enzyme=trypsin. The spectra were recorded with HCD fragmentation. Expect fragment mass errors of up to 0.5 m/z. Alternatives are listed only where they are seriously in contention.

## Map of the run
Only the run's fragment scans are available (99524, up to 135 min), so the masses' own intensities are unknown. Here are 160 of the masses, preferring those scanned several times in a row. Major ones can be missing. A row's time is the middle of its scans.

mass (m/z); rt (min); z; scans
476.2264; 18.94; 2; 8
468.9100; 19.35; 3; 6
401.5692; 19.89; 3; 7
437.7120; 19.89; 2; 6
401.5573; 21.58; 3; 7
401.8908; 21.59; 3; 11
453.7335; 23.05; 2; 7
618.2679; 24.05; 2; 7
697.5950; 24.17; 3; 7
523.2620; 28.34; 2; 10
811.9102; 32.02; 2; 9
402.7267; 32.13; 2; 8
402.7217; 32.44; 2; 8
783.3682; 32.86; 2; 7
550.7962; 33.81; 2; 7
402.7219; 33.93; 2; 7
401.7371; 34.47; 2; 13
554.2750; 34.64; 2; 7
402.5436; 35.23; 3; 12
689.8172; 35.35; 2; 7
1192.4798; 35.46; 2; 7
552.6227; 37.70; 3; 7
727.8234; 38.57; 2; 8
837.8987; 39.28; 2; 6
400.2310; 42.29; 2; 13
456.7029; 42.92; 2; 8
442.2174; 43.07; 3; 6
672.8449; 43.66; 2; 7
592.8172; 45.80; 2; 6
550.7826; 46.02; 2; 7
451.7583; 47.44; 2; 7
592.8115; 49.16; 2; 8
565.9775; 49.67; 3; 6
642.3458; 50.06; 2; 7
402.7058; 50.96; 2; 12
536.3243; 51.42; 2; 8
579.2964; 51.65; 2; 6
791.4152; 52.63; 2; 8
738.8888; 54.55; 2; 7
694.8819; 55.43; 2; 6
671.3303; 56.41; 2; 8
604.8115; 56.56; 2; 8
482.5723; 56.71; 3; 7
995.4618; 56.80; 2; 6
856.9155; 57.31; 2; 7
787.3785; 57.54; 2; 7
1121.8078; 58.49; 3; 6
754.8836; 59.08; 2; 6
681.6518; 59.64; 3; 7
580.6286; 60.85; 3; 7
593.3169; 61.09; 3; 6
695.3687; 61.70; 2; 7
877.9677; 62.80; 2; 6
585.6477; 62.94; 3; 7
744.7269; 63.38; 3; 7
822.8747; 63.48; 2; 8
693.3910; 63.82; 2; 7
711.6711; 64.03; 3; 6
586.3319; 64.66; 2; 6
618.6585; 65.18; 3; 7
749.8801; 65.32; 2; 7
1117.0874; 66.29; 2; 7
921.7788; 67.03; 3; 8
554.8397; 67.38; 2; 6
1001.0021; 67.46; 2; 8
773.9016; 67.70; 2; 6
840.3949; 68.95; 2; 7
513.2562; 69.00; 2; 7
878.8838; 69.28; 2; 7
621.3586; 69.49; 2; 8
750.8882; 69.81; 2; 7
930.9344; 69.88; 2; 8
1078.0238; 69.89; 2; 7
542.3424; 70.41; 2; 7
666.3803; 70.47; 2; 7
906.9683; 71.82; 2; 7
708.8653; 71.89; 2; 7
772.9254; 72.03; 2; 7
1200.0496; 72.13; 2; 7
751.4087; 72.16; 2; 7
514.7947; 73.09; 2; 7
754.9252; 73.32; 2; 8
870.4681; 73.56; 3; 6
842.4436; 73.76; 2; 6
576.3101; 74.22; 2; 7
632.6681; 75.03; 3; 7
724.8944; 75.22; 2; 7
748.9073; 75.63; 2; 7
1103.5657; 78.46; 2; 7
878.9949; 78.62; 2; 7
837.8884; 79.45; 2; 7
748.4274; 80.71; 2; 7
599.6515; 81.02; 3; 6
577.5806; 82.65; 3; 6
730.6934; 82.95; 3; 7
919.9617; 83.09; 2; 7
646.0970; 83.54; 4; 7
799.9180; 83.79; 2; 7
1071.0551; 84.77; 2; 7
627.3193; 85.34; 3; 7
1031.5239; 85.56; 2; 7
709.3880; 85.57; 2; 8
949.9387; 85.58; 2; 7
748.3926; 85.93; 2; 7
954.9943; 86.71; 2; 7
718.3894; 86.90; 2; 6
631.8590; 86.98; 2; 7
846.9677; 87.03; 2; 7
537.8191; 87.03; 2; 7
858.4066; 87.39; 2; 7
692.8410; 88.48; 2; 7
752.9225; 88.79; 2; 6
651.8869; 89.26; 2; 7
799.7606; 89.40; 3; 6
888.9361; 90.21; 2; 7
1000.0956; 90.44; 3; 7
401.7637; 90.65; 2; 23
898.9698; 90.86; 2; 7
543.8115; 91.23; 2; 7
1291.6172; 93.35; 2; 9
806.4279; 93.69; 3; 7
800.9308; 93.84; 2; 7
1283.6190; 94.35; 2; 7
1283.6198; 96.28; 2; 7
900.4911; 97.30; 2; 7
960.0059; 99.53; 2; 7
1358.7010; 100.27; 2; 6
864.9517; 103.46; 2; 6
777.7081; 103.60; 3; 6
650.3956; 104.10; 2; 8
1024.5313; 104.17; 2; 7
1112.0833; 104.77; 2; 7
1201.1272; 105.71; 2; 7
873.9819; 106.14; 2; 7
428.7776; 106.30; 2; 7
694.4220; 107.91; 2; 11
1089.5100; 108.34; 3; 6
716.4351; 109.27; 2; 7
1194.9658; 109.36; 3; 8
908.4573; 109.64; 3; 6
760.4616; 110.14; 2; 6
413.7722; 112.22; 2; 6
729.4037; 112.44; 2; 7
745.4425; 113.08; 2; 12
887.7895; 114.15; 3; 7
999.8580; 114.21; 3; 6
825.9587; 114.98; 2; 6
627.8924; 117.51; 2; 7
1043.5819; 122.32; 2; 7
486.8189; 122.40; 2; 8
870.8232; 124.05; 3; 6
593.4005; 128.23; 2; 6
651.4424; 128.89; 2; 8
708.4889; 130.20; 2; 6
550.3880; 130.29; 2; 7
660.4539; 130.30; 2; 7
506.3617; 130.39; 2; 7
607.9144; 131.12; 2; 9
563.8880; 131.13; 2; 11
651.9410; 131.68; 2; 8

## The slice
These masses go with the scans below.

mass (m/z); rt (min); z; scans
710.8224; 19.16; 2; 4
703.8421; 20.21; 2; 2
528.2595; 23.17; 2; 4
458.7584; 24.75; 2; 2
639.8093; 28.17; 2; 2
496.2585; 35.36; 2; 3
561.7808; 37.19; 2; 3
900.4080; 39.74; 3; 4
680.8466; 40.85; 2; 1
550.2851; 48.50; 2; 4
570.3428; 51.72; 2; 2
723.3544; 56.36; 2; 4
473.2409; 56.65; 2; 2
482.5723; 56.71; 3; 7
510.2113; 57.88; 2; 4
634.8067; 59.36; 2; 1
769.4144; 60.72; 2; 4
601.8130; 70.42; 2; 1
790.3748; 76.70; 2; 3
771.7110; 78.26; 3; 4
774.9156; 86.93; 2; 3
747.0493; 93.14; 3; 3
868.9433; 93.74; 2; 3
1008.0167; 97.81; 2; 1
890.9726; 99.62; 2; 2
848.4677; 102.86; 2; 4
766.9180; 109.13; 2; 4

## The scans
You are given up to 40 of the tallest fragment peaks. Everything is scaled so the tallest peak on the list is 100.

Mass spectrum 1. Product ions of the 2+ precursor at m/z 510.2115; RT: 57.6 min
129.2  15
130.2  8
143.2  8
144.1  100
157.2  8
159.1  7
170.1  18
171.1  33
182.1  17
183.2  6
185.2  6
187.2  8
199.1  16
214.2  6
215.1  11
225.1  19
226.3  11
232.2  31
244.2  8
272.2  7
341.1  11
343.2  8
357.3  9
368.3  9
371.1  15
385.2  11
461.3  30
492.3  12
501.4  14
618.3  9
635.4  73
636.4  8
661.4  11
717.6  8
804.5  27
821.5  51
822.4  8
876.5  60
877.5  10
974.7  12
Proposed peptide: no reliable match

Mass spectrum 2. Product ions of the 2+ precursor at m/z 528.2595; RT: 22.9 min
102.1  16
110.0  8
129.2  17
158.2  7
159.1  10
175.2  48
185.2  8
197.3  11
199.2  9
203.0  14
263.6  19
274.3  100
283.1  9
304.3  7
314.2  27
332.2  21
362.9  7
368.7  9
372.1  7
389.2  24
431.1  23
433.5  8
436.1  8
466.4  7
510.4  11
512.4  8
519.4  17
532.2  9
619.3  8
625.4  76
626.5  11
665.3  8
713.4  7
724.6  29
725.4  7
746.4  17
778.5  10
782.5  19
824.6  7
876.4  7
Proposed peptide: DSEVVHDVR
Posterior probability: 99%
Other contenders: -
Ion assignments:
- 274.3: y2
- 625.4: y5
- 175.2: y1 or a2
- 724.6: y6
- 314.2: b3-18
- 389.2: y3
- 431.1: b4
- 332.2: b3
- 263.6: y4^2
- 782.5: b7
- 519.4: precursor-18^2
- 203.0: b2
- 626.5: y5 isotope
- 110.0: H immonium
- 512.4: b5-18
- 185.2: b2-18
- 372.1: y3-17
- 362.9: y6^2
- 158.2: y1-17

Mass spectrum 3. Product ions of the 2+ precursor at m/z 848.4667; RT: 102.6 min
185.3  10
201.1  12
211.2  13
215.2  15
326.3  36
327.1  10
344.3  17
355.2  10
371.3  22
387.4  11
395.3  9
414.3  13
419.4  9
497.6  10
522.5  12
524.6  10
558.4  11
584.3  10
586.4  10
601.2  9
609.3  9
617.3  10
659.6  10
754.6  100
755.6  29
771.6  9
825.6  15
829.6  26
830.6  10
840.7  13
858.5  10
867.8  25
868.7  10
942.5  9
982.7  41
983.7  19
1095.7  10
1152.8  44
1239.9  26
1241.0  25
Proposed peptide: EVDLSGLDIPAAQVLR
Posterior probability: 99%
Other contenders: -
Ion assignments:
- 754.6: y7
- 1152.8: y11
- 982.7: y9
- 326.3: b3-18
- 755.6: y7 isotope
- 1239.9: y12
- 829.6: b8
- 1241.0: y12 isotope
- 983.7: y9 isotope
- 344.3: b3
- 211.2: b2-18
- 201.1: a2
- 387.4: y3
- 586.4: y5
- 1095.7: y10
- 584.3: b6-17
- 830.6: b8 isotope
- 942.5: b9

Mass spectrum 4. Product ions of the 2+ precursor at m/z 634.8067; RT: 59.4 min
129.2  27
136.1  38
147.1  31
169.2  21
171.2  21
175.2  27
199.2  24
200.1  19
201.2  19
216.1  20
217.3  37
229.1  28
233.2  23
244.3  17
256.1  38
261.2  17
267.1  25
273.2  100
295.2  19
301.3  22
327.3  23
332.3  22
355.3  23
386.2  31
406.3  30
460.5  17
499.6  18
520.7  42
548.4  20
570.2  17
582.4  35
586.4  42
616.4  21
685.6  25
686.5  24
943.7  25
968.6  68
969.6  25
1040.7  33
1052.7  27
Proposed peptide: NWPYAYAAGQK
Posterior probability: 90%
Other contenders: -
Ion assignments:
- 273.2: a2
- 968.6: y9
- 136.1: Y immonium
- 147.1: y1
- 386.2: y4-17
- 129.2: y1-18
- 969.6: y9 isotope
- 332.3: y3
- 301.3: b2

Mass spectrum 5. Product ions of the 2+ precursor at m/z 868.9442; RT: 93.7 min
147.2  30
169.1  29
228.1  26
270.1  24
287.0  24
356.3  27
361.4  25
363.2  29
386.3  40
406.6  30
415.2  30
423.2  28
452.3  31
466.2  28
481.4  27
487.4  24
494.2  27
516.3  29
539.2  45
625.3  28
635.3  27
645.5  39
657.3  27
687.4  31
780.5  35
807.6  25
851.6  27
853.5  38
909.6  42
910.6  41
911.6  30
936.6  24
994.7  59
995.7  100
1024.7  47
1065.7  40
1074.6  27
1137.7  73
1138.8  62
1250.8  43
Proposed peptide: VTSQAILDEITNNYR
Posterior probability: 90%
Other contenders: -
Ion assignments:
- 1137.7: y9
- 1138.8: y9 isotope
- 1024.7: y8
- 1250.8: y10
- 909.6: y7
- 780.5: y6
- 452.3: y3
- 487.4: b5

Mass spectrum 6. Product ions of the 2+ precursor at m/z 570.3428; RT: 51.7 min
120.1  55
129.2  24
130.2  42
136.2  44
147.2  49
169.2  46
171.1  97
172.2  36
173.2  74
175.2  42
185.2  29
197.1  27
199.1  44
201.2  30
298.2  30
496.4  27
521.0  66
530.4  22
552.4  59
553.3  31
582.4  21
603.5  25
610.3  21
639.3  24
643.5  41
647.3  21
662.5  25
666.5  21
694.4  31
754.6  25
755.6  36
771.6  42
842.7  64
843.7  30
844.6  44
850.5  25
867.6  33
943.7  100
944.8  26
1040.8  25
Proposed peptide: VPTAQLQAAIK
Posterior probability: 99%
Other contenders: -
Ion assignments:
- 943.7: y9
- 521.0: y10^2
- 842.7: y8
- 147.2: y1
- 169.2: a2
- 771.6: y7
- 643.5: y6
- 843.7: y8 isotope
- 298.2: b3
- 197.1: b2
- 944.8: y9 isotope
- 754.6: y7-17
- 1040.8: y10
- 129.2: y1-18
- 530.4: y5
- 610.3: b6

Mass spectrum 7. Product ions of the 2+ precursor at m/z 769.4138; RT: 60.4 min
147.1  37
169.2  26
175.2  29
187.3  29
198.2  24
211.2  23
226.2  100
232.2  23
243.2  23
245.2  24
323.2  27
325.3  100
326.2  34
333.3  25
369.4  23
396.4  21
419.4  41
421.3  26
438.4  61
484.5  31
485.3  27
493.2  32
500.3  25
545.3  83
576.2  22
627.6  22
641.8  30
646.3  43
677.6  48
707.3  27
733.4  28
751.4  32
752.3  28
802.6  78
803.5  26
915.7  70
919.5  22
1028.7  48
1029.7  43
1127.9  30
Proposed peptide: ANPQVIIGVTPDDAK
Posterior probability: 99%
Other contenders: -
Ion assignments:
- 545.3: y5
- 802.6: y8
- 915.7: y9
- 1028.7: y10
- 646.3: y6
- 147.1: y1
- 493.2: b5-17
- 1127.9: y11
- 803.5: y8 isotope
- 169.2: b2-17
- 333.3: y3

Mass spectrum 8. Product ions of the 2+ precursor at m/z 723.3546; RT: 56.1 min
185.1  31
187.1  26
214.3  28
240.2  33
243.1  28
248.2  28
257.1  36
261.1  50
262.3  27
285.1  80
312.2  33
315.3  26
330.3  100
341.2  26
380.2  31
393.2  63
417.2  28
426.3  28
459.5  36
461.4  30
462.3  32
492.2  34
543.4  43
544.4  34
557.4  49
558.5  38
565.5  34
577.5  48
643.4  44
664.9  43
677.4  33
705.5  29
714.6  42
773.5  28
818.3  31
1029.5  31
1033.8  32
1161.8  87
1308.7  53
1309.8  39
Proposed peptide: HFEELLTDNATR
Posterior probability: 90%
Other contenders: -
Ion assignments:
- 1161.8: y10
- 285.1: b2
- 1308.7: y11
- 543.4: b4
- 714.6: precursor-18^2
- 1309.8: y11 isotope
- 257.1: a2
- 677.4: y6
- 461.4: y4
- 773.5: y7-17

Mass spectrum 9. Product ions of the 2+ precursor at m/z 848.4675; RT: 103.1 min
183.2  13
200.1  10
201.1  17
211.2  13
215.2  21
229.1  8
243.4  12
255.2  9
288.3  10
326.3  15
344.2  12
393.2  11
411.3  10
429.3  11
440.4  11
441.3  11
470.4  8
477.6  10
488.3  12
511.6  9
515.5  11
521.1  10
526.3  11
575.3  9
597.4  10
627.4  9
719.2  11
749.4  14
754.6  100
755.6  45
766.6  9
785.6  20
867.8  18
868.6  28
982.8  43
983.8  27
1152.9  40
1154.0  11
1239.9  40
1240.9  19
Same precursor as scan 3. Recurring here: scan 3's b3, y7, y9, y11 and y12.
Proposed peptide: EVDLSGLDIPAAQVLR
Posterior probability: 99%
Other contenders: -
Ion assignments:
- 754.6: y7
- 755.6: y7 isotope
- 982.8: y9
- 1152.9: y11
- 1239.9: y12
- 983.8: y9 isotope
- 1240.9: y12 isotope
- 867.8: y8
- 201.1: a2
- 326.3: b3-18
- 211.2: b2-18
- 344.2: b3
- 515.5: y4
- 1154.0: y11 isotope
- 429.3: a4
- 526.3: b5-18
- 288.3: y2
- 229.1: b2

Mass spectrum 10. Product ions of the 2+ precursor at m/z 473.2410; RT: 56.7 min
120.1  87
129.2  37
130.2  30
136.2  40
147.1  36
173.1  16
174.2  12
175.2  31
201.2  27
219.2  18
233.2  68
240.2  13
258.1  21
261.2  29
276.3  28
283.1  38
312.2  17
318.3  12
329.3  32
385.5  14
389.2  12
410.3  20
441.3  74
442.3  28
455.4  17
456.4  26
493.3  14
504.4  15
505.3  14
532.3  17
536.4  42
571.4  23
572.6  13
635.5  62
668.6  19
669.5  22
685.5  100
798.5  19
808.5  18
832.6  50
Proposed peptide: M[Oxidation]YVFLEK
Posterior probability: 99%
Other contenders: -
Ion assignments:
- 635.5: y5
- 536.4: y4
- 136.2: Y immonium
- 283.1: a2
- 129.2: y1-18
- 147.1: y1
- 276.3: y2
- 258.1: y2-18
- 410.3: b3
- 798.5: y6
- 389.2: y3
- 318.3: y5^2

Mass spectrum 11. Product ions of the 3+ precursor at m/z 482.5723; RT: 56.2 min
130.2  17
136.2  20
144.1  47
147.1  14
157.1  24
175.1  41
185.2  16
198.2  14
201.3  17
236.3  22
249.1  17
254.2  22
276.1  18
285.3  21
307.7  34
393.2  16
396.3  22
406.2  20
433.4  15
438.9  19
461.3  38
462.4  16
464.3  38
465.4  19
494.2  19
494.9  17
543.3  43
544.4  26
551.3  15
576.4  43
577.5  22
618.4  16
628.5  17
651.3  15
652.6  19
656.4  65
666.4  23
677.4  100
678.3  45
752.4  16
The same neutral mass as scan 8, in a different charge state and at about the same time. Shared peaks include scan 8's b2, b4, y4 and y6.
Proposed peptide: HFEELLTDNATR
Posterior probability: 99%
Other contenders: -
Ion assignments:
- 677.4: y6
- 656.4: b5
- 678.3: y6 isotope
- 543.3: b4
- 576.4: y5
- 175.1: y1
- 461.3: y4
- 577.5: y5 isotope
- 285.3: b2
- 276.1: y2
- 462.4: y4 isotope

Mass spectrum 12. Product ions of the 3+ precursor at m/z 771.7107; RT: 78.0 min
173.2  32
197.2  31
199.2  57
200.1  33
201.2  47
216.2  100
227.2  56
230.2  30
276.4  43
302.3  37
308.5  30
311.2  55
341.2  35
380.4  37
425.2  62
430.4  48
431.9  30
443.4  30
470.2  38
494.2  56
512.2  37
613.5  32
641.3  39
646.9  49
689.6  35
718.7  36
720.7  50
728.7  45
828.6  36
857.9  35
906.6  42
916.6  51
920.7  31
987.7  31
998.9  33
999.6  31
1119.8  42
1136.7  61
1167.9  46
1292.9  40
Proposed peptide: TNTPEFALM[Oxidation]GVTEPELHGPTR
Posterior probability: 90%
Other contenders: -
Ion assignments:
- 216.2: b2
- 1136.7: y10
- 199.2: b2-17
- 720.7: y13^2
- 646.9: y12^2
- 430.4: y4
- 276.4: y2
- 906.6: y8
- 431.9: y12^3

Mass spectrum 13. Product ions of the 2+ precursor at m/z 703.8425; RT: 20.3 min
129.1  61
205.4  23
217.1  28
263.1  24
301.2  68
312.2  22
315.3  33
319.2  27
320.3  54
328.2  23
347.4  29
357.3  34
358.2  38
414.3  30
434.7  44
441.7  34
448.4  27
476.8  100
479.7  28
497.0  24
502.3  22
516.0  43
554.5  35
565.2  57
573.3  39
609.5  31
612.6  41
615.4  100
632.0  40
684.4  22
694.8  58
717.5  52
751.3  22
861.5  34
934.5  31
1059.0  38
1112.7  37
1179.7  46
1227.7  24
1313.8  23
Proposed peptide: KVEM[Oxidation]ADPM[Oxidation]VAQR
Posterior probability: 90%
Other contenders: -
Ion assignments:
- 694.8: precursor-18^2
- 717.5: y6
- 1179.7: y10
- 357.3: b3
- 934.5: b8

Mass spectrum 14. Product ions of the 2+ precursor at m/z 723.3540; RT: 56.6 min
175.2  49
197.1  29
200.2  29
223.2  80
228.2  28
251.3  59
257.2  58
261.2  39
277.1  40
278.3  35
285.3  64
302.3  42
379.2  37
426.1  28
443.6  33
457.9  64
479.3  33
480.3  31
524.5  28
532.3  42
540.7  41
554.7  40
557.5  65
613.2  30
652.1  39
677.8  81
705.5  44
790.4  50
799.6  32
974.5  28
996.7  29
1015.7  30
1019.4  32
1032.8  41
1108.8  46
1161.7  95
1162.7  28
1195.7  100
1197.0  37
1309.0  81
The same precursor as scan 8. Recurring here: that scan's b2, y10 and y11.
Proposed peptide: HFEELLTDNATR
Posterior probability: 99%
Other contenders: -
Ion assignments:
- 1161.7: y10
- 1309.0: y11
- 285.3: b2
- 257.2: a2
- 790.4: y7
- 175.2: y1
- 1032.8: y9
- 1162.7: y10 isotope

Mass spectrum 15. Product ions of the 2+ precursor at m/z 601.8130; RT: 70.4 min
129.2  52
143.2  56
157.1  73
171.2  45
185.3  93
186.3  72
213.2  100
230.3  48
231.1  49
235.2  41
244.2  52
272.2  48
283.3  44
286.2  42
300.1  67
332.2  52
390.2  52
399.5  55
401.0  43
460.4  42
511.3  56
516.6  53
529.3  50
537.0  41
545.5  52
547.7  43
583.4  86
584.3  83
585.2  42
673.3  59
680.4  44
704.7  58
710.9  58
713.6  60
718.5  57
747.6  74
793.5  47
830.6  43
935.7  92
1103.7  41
Proposed peptide: VADLVMNLDGR
Posterior probability: 90%
Other contenders: -
Ion assignments:
- 157.1: y1-18
- 143.2: a2
- 171.2: b2
- 286.2: b3
- 460.4: y4
- 1103.7: y10

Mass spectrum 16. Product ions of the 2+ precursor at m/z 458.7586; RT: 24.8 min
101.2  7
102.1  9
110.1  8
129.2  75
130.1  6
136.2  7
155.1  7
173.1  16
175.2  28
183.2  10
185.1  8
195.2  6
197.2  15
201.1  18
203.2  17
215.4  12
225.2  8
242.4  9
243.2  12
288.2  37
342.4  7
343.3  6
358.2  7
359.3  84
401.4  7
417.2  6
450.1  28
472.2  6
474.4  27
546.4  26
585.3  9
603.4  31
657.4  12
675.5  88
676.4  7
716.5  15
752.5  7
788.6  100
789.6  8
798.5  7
Proposed peptide: KLEEELR
Posterior probability: 99%
Other contenders: -
Ion assignments:
- 788.6: y6
- 675.5: y5
- 288.2: y2
- 175.2: y1
- 450.1: precursor-18^2
- 546.4: y4
- 657.4: y5-18
- 242.4: b2
- 225.2: b2-17
- 789.6: y6 isotope
- 101.2: a1
- 676.4: y5 isotope
- 417.2: y3

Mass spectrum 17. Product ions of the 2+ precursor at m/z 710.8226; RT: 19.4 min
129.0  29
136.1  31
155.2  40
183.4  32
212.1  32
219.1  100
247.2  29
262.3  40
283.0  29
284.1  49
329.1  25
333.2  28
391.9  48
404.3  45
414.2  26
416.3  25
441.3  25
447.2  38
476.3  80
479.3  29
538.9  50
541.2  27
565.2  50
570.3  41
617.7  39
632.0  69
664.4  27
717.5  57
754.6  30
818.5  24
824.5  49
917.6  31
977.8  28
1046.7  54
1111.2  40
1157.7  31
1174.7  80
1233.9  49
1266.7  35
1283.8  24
Proposed peptide: M[Oxidation]VQEAEQNAAADK
Posterior probability: 99%
Other contenders: -
Ion assignments:
- 219.1: a2
- 1174.7: y11
- 476.3: a4
- 717.5: y7
- 1046.7: y10
- 404.3: y4
- 262.3: y2
- 917.6: y9
- 247.2: b2
- 333.2: y3

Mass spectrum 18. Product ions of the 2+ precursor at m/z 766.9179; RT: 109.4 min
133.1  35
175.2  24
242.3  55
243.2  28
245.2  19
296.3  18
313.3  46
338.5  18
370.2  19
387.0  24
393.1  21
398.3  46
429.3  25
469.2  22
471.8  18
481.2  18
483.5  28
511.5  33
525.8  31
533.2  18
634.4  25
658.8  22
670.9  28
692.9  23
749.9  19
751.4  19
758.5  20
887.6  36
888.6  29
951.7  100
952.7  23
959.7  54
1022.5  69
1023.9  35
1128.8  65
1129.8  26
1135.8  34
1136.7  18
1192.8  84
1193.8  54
Proposed peptide: AGLVGLAGM[Oxidation]IGSAMLR
Posterior probability: 85%
Other contenders: something else 15%
Ion assignments:
- 951.7: y9
- 1192.8: y12
- 1022.5: y10
- 242.3: b3
- 1193.8: y12 isotope
- 313.3: a4
- 398.3: b5
- 1135.8: y11
- 511.5: b6
- 483.5: a6
- 634.4: y6
- 175.2: y1
- 952.7: y9 isotope
- 370.2: a5
- 1136.7: y11 isotope

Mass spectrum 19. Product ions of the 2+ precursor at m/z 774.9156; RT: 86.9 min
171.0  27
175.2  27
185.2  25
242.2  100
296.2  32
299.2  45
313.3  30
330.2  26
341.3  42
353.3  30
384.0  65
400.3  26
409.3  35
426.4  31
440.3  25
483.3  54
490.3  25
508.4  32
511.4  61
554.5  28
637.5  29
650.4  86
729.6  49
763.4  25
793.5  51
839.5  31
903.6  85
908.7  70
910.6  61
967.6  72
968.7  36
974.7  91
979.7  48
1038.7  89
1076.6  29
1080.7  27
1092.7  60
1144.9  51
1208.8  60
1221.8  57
Relative to scan 18, this peptide measures about 16.00 Da heavier. The peaks in common include that scan's b3, b6 and y1. Moved by the same mass: scan 18's y6 to 650.4, y9 to 967.6, y10 to 1038.7, y12 to 1208.8.
Proposed peptide: AGLVGLAGM[Oxidation]IGSAM[Oxidation]LR
Posterior probability: 99%
Other contenders: -
Ion assignments:
- 242.2: b3
- 1038.7: y10
- 650.4: y6
- 967.6: y9
- 511.4: b6
- 910.6: y8
- 1208.8: y12
- 341.3: b4
- 968.7: y9 isotope
- 313.3: a4
- 554.5: a7
- 175.2: y1
- 763.4: y7

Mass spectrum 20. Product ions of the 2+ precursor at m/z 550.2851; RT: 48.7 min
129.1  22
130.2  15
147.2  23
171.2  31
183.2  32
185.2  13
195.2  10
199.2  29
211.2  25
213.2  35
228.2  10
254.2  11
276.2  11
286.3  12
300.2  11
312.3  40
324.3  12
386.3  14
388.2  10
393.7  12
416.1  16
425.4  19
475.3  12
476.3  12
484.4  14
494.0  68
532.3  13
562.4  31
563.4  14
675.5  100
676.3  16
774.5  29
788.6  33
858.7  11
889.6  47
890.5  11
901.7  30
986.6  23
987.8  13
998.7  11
Proposed peptide: LPDVGDNIEK
Posterior probability: 99%
Other contenders: -
Ion assignments:
- 675.5: y6
- 494.0: y9^2
- 889.6: y8
- 183.2: a2
- 774.5: y7
- 211.2: b2
- 986.6: y9
- 147.2: y1
- 129.1: y1-18
- 425.4: b4
- 676.3: y6 isotope
- 987.8: y9 isotope
- 890.5: y8 isotope
- 276.2: y2

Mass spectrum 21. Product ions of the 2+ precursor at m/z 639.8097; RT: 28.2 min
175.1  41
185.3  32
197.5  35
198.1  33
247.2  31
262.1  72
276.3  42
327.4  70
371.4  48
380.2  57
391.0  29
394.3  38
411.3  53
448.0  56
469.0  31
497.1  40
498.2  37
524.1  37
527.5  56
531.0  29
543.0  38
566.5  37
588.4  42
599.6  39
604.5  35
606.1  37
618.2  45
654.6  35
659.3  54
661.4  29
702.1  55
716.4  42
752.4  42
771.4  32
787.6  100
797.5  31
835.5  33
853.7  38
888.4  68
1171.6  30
Proposed peptide: M[Oxidation]NETQAAQLTR
Posterior probability: 99%
Other contenders: -
Ion assignments:
- 787.6: y7
- 262.1: b2
- 888.4: y8
- 659.3: y6
- 588.4: y5
- 276.3: y2
- 175.1: y1
- 394.3: y7^2
- 566.5: y10^2
- 391.0: b3

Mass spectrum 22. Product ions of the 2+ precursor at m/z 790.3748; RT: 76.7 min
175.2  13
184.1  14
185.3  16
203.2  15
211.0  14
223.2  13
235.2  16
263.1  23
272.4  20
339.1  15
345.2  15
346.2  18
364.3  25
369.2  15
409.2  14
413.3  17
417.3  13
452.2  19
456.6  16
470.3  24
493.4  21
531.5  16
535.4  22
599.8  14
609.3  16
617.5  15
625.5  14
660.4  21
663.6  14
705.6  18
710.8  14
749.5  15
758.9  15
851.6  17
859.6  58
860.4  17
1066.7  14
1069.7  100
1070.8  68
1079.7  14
Proposed peptide: FDTM[Oxidation]PLGAAADELGR
Posterior probability: 99%
Other contenders: -
Ion assignments:
- 1069.7: y11
- 1070.8: y11 isotope
- 859.6: y9
- 364.3: b3
- 263.1: b2
- 535.4: y11^2
- 493.4: b4-18
- 660.4: y6
- 346.2: b3-18
- 860.4: y9 isotope
- 235.2: a2
- 345.2: y3
- 175.2: y1

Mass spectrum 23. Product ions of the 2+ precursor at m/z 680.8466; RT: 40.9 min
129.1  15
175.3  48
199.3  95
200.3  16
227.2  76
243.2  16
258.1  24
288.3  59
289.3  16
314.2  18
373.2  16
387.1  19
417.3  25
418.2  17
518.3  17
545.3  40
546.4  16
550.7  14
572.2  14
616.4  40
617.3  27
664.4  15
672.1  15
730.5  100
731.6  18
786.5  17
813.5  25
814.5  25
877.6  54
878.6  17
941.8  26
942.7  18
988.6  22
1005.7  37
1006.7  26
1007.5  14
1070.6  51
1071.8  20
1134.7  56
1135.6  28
Proposed peptide: LLEQM[Oxidation]NAQEIR
Posterior probability: 99%
Other contenders: -
Ion assignments:
- 730.5: y6
- 199.3: a2
- 227.2: b2
- 288.3: y2
- 1134.7: y9
- 877.6: y7
- 175.3: y1
- 616.4: y5
- 545.3: y4
- 1005.7: y8
- 1135.6: y9 isotope
- 1006.7: y8 isotope
- 417.3: y3
- 988.6: y8-17
- 731.6: y6 isotope
- 878.6: y7 isotope
- 546.4: y4 isotope
- 672.1: precursor-18^2

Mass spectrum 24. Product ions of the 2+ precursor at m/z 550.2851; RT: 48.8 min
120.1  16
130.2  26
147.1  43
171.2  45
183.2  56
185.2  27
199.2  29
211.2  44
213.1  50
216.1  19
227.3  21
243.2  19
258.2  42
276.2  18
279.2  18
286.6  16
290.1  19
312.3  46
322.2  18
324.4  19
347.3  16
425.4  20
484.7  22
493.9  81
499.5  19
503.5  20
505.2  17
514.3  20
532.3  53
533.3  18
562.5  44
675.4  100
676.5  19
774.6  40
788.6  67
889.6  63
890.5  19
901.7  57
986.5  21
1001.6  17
The same precursor as scan 20 and at about the same time. Recurring here: scan 20's b4, y1, y2, y6, y7, y8, y9 and y9^2.
Proposed peptide: LPDVGDNIEK
Posterior probability: 99%
Other contenders: -
Ion assignments:
- 675.4: y6
- 493.9: y9^2
- 889.6: y8
- 183.2: a2
- 211.2: b2
- 147.1: y1
- 774.6: y7
- 130.2: y1-17
- 986.5: y9
- 425.4: b4
- 503.5: y4
- 676.5: y6 isotope
- 890.5: y8 isotope
- 276.2: y2

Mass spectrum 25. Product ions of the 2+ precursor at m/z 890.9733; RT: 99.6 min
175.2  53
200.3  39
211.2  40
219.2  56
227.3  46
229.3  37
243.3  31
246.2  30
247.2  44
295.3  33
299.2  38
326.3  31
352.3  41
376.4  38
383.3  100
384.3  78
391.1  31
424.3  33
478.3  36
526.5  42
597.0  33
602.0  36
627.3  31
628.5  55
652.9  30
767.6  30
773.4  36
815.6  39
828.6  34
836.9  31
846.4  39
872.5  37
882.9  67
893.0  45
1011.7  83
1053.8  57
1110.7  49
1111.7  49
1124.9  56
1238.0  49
Proposed peptide: MNLGQILETHLGEVAR
Posterior probability: 90%
Other contenders: -
Ion assignments:
- 1011.7: y9
- 1124.9: y10
- 175.2: y1
- 1238.0: y11
- 526.5: b5-18
- 246.2: b2 or y2

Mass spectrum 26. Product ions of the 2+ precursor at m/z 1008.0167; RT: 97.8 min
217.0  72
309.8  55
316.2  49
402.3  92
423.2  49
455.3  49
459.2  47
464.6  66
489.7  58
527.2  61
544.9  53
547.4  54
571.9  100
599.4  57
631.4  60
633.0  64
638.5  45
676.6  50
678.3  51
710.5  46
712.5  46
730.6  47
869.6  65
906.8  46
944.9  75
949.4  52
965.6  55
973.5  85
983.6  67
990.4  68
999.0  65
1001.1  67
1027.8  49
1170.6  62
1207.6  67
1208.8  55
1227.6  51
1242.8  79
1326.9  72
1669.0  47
Proposed peptide: no reliable match

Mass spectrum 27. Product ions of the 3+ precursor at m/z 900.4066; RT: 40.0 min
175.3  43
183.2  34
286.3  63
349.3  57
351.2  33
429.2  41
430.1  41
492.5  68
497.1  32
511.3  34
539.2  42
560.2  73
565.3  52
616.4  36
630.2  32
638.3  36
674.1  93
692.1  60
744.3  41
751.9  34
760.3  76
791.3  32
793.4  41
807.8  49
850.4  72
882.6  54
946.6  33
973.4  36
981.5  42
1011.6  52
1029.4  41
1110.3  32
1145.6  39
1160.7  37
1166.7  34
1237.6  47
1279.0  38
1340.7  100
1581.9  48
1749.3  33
Proposed peptide: LPPASSSTTSGASNTSSTSQGDIM[Oxidation]DQR
Posterior probability: 90%
Other contenders: -
Ion assignments:
- 1340.7: y12
- 850.4: y7
- 1011.6: b22^2
- 565.3: y4
- 175.3: y1
- 793.4: y6
- 183.2: a2
- 1166.7: y10
- 630.2: b14^2

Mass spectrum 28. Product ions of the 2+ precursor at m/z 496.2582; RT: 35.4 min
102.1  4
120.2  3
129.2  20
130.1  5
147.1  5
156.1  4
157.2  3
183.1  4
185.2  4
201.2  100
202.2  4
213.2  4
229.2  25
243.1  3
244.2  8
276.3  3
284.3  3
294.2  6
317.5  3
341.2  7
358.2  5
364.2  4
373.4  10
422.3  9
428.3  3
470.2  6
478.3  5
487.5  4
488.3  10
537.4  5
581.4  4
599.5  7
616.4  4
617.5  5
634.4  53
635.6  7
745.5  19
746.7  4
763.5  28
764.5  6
Proposed peptide: DIEPDKFK
Posterior probability: 99%
Other contenders: -
Ion assignments:
- 201.2: a2
- 634.4: y5
- 763.5: y6
- 229.2: b2
- 129.2: y1-18
- 745.5: y6-18
- 373.4: y6-18^2
- 422.3: y3
- 635.6: y5 isotope
- 294.2: y2
- 764.5: y6 isotope
- 537.4: y4
- 147.1: y1
- 358.2: b3
- 746.7: y6-18 isotope
- 616.4: y5-18
- 120.2: F immonium
- 276.3: y2-18

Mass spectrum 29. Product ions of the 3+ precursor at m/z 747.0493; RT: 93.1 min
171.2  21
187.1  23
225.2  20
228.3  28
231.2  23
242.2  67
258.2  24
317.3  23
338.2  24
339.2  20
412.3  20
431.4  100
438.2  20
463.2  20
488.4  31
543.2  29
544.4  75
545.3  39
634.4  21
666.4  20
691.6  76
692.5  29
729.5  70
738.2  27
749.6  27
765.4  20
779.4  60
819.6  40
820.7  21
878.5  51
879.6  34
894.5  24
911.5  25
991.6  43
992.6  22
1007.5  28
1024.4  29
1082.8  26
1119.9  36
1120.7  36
Proposed peptide: no confident match

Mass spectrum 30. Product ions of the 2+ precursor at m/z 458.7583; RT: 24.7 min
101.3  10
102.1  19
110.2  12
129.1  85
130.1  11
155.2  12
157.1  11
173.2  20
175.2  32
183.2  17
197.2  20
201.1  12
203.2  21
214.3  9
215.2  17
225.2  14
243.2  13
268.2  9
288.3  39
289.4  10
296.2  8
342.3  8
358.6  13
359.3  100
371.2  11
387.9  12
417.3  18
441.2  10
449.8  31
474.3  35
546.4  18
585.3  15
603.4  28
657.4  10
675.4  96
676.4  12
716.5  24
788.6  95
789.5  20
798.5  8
Same precursor as scan 16 and at about the same time. Shared peaks include scan 16's y1, y2, y3, y4, y5 and y6.
Proposed peptide: KLEEELR
Posterior probability: 99%
Other contenders: -
Ion assignments:
- 675.4: y5
- 788.6: y6
- 288.3: y2
- 175.2: y1
- 449.8: precursor-18^2
- 789.5: y6 isotope
- 417.3: y3
- 546.4: y4
- 225.2: b2-17
- 676.4: y5 isotope
- 157.1: y1-18
- 371.2: b3
- 101.3: a1
- 657.4: y5-18
- 214.3: a2

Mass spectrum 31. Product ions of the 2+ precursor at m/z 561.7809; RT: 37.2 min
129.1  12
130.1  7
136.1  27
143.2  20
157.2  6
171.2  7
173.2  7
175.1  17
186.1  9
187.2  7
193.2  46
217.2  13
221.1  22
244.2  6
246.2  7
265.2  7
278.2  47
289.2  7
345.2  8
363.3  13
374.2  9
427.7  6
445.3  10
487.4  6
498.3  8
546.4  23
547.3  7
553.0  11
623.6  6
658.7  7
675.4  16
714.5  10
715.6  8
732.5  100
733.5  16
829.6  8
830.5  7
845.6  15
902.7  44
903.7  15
Proposed peptide: GYGLGETAQAR
Posterior probability: 99%
Other contenders: -
Ion assignments:
- 732.5: y7
- 278.2: b3
- 193.2: a2
- 902.7: y9
- 136.1: Y immonium
- 546.4: y5
- 221.1: b2
- 175.1: y1
- 675.4: y6
- 733.5: y7 isotope
- 903.7: y9 isotope
- 845.6: y8
- 363.3: a4
- 553.0: precursor-18^2
- 445.3: y4
- 374.2: y3
- 547.3: y5 isotope
- 246.2: y2
- 157.2: y1-18

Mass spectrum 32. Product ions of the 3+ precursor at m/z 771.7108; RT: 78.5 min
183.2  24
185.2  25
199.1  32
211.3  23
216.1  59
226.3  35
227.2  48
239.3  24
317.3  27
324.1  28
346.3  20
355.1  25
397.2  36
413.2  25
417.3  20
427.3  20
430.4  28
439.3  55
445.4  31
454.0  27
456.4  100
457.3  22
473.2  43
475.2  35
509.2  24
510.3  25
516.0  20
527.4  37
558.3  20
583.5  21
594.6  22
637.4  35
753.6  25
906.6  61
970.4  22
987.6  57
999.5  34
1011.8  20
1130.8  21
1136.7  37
Same precursor as scan 12. The peaks in common include that scan's b2, y4, y8 and y10.
Proposed peptide: TNTPEFALM[Oxidation]GVTEPELHGPTR
Posterior probability: 90%
Other contenders: -
Ion assignments:
- 906.6: y8
- 216.1: b2
- 1136.7: y10
- 999.5: y18^2
- 430.4: y4
- 454.0: y8^2
- 317.3: b3

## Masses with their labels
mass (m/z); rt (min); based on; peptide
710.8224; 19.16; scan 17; M[Oxidation]VQEAEQNAAADK
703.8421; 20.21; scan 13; KVEM[Oxidation]ADPM[Oxidation]VAQR
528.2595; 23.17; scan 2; DSEVVHDVR
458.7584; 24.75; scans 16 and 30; KLEEELR
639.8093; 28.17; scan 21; M[Oxidation]NETQAAQLTR
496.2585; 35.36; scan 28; DIEPDKFK
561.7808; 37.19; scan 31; GYGLGETAQAR
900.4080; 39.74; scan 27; LPPASSSTTSGASNTSSTSQGDIM[Oxidation]DQR
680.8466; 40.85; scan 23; LLEQM[Oxidation]NAQEIR
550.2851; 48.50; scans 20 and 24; LPDVGDNIEK
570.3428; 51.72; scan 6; VPTAQLQAAIK
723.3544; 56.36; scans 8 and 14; HFEELLTDNATR
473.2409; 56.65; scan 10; M[Oxidation]YVFLEK
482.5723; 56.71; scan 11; HFEELLTDNATR
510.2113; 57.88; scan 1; unlabelled
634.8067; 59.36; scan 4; NWPYAYAAGQK
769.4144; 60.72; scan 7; ANPQVIIGVTPDDAK
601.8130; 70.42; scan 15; VADLVMNLDGR
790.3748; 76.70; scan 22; FDTM[Oxidation]PLGAAADELGR
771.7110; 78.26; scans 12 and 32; TNTPEFALM[Oxidation]GVTEPELHGPTR
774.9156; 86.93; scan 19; AGLVGLAGM[Oxidation]IGSAM[Oxidation]LR
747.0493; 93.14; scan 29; unlabelled
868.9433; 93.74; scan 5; VTSQAILDEITNNYR
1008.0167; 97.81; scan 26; unlabelled
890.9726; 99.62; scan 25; MNLGQILETHLGEVAR
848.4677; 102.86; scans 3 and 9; EVDLSGLDIPAAQVLR
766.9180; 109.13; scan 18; AGLVGLAGM[Oxidation]IGSAMLR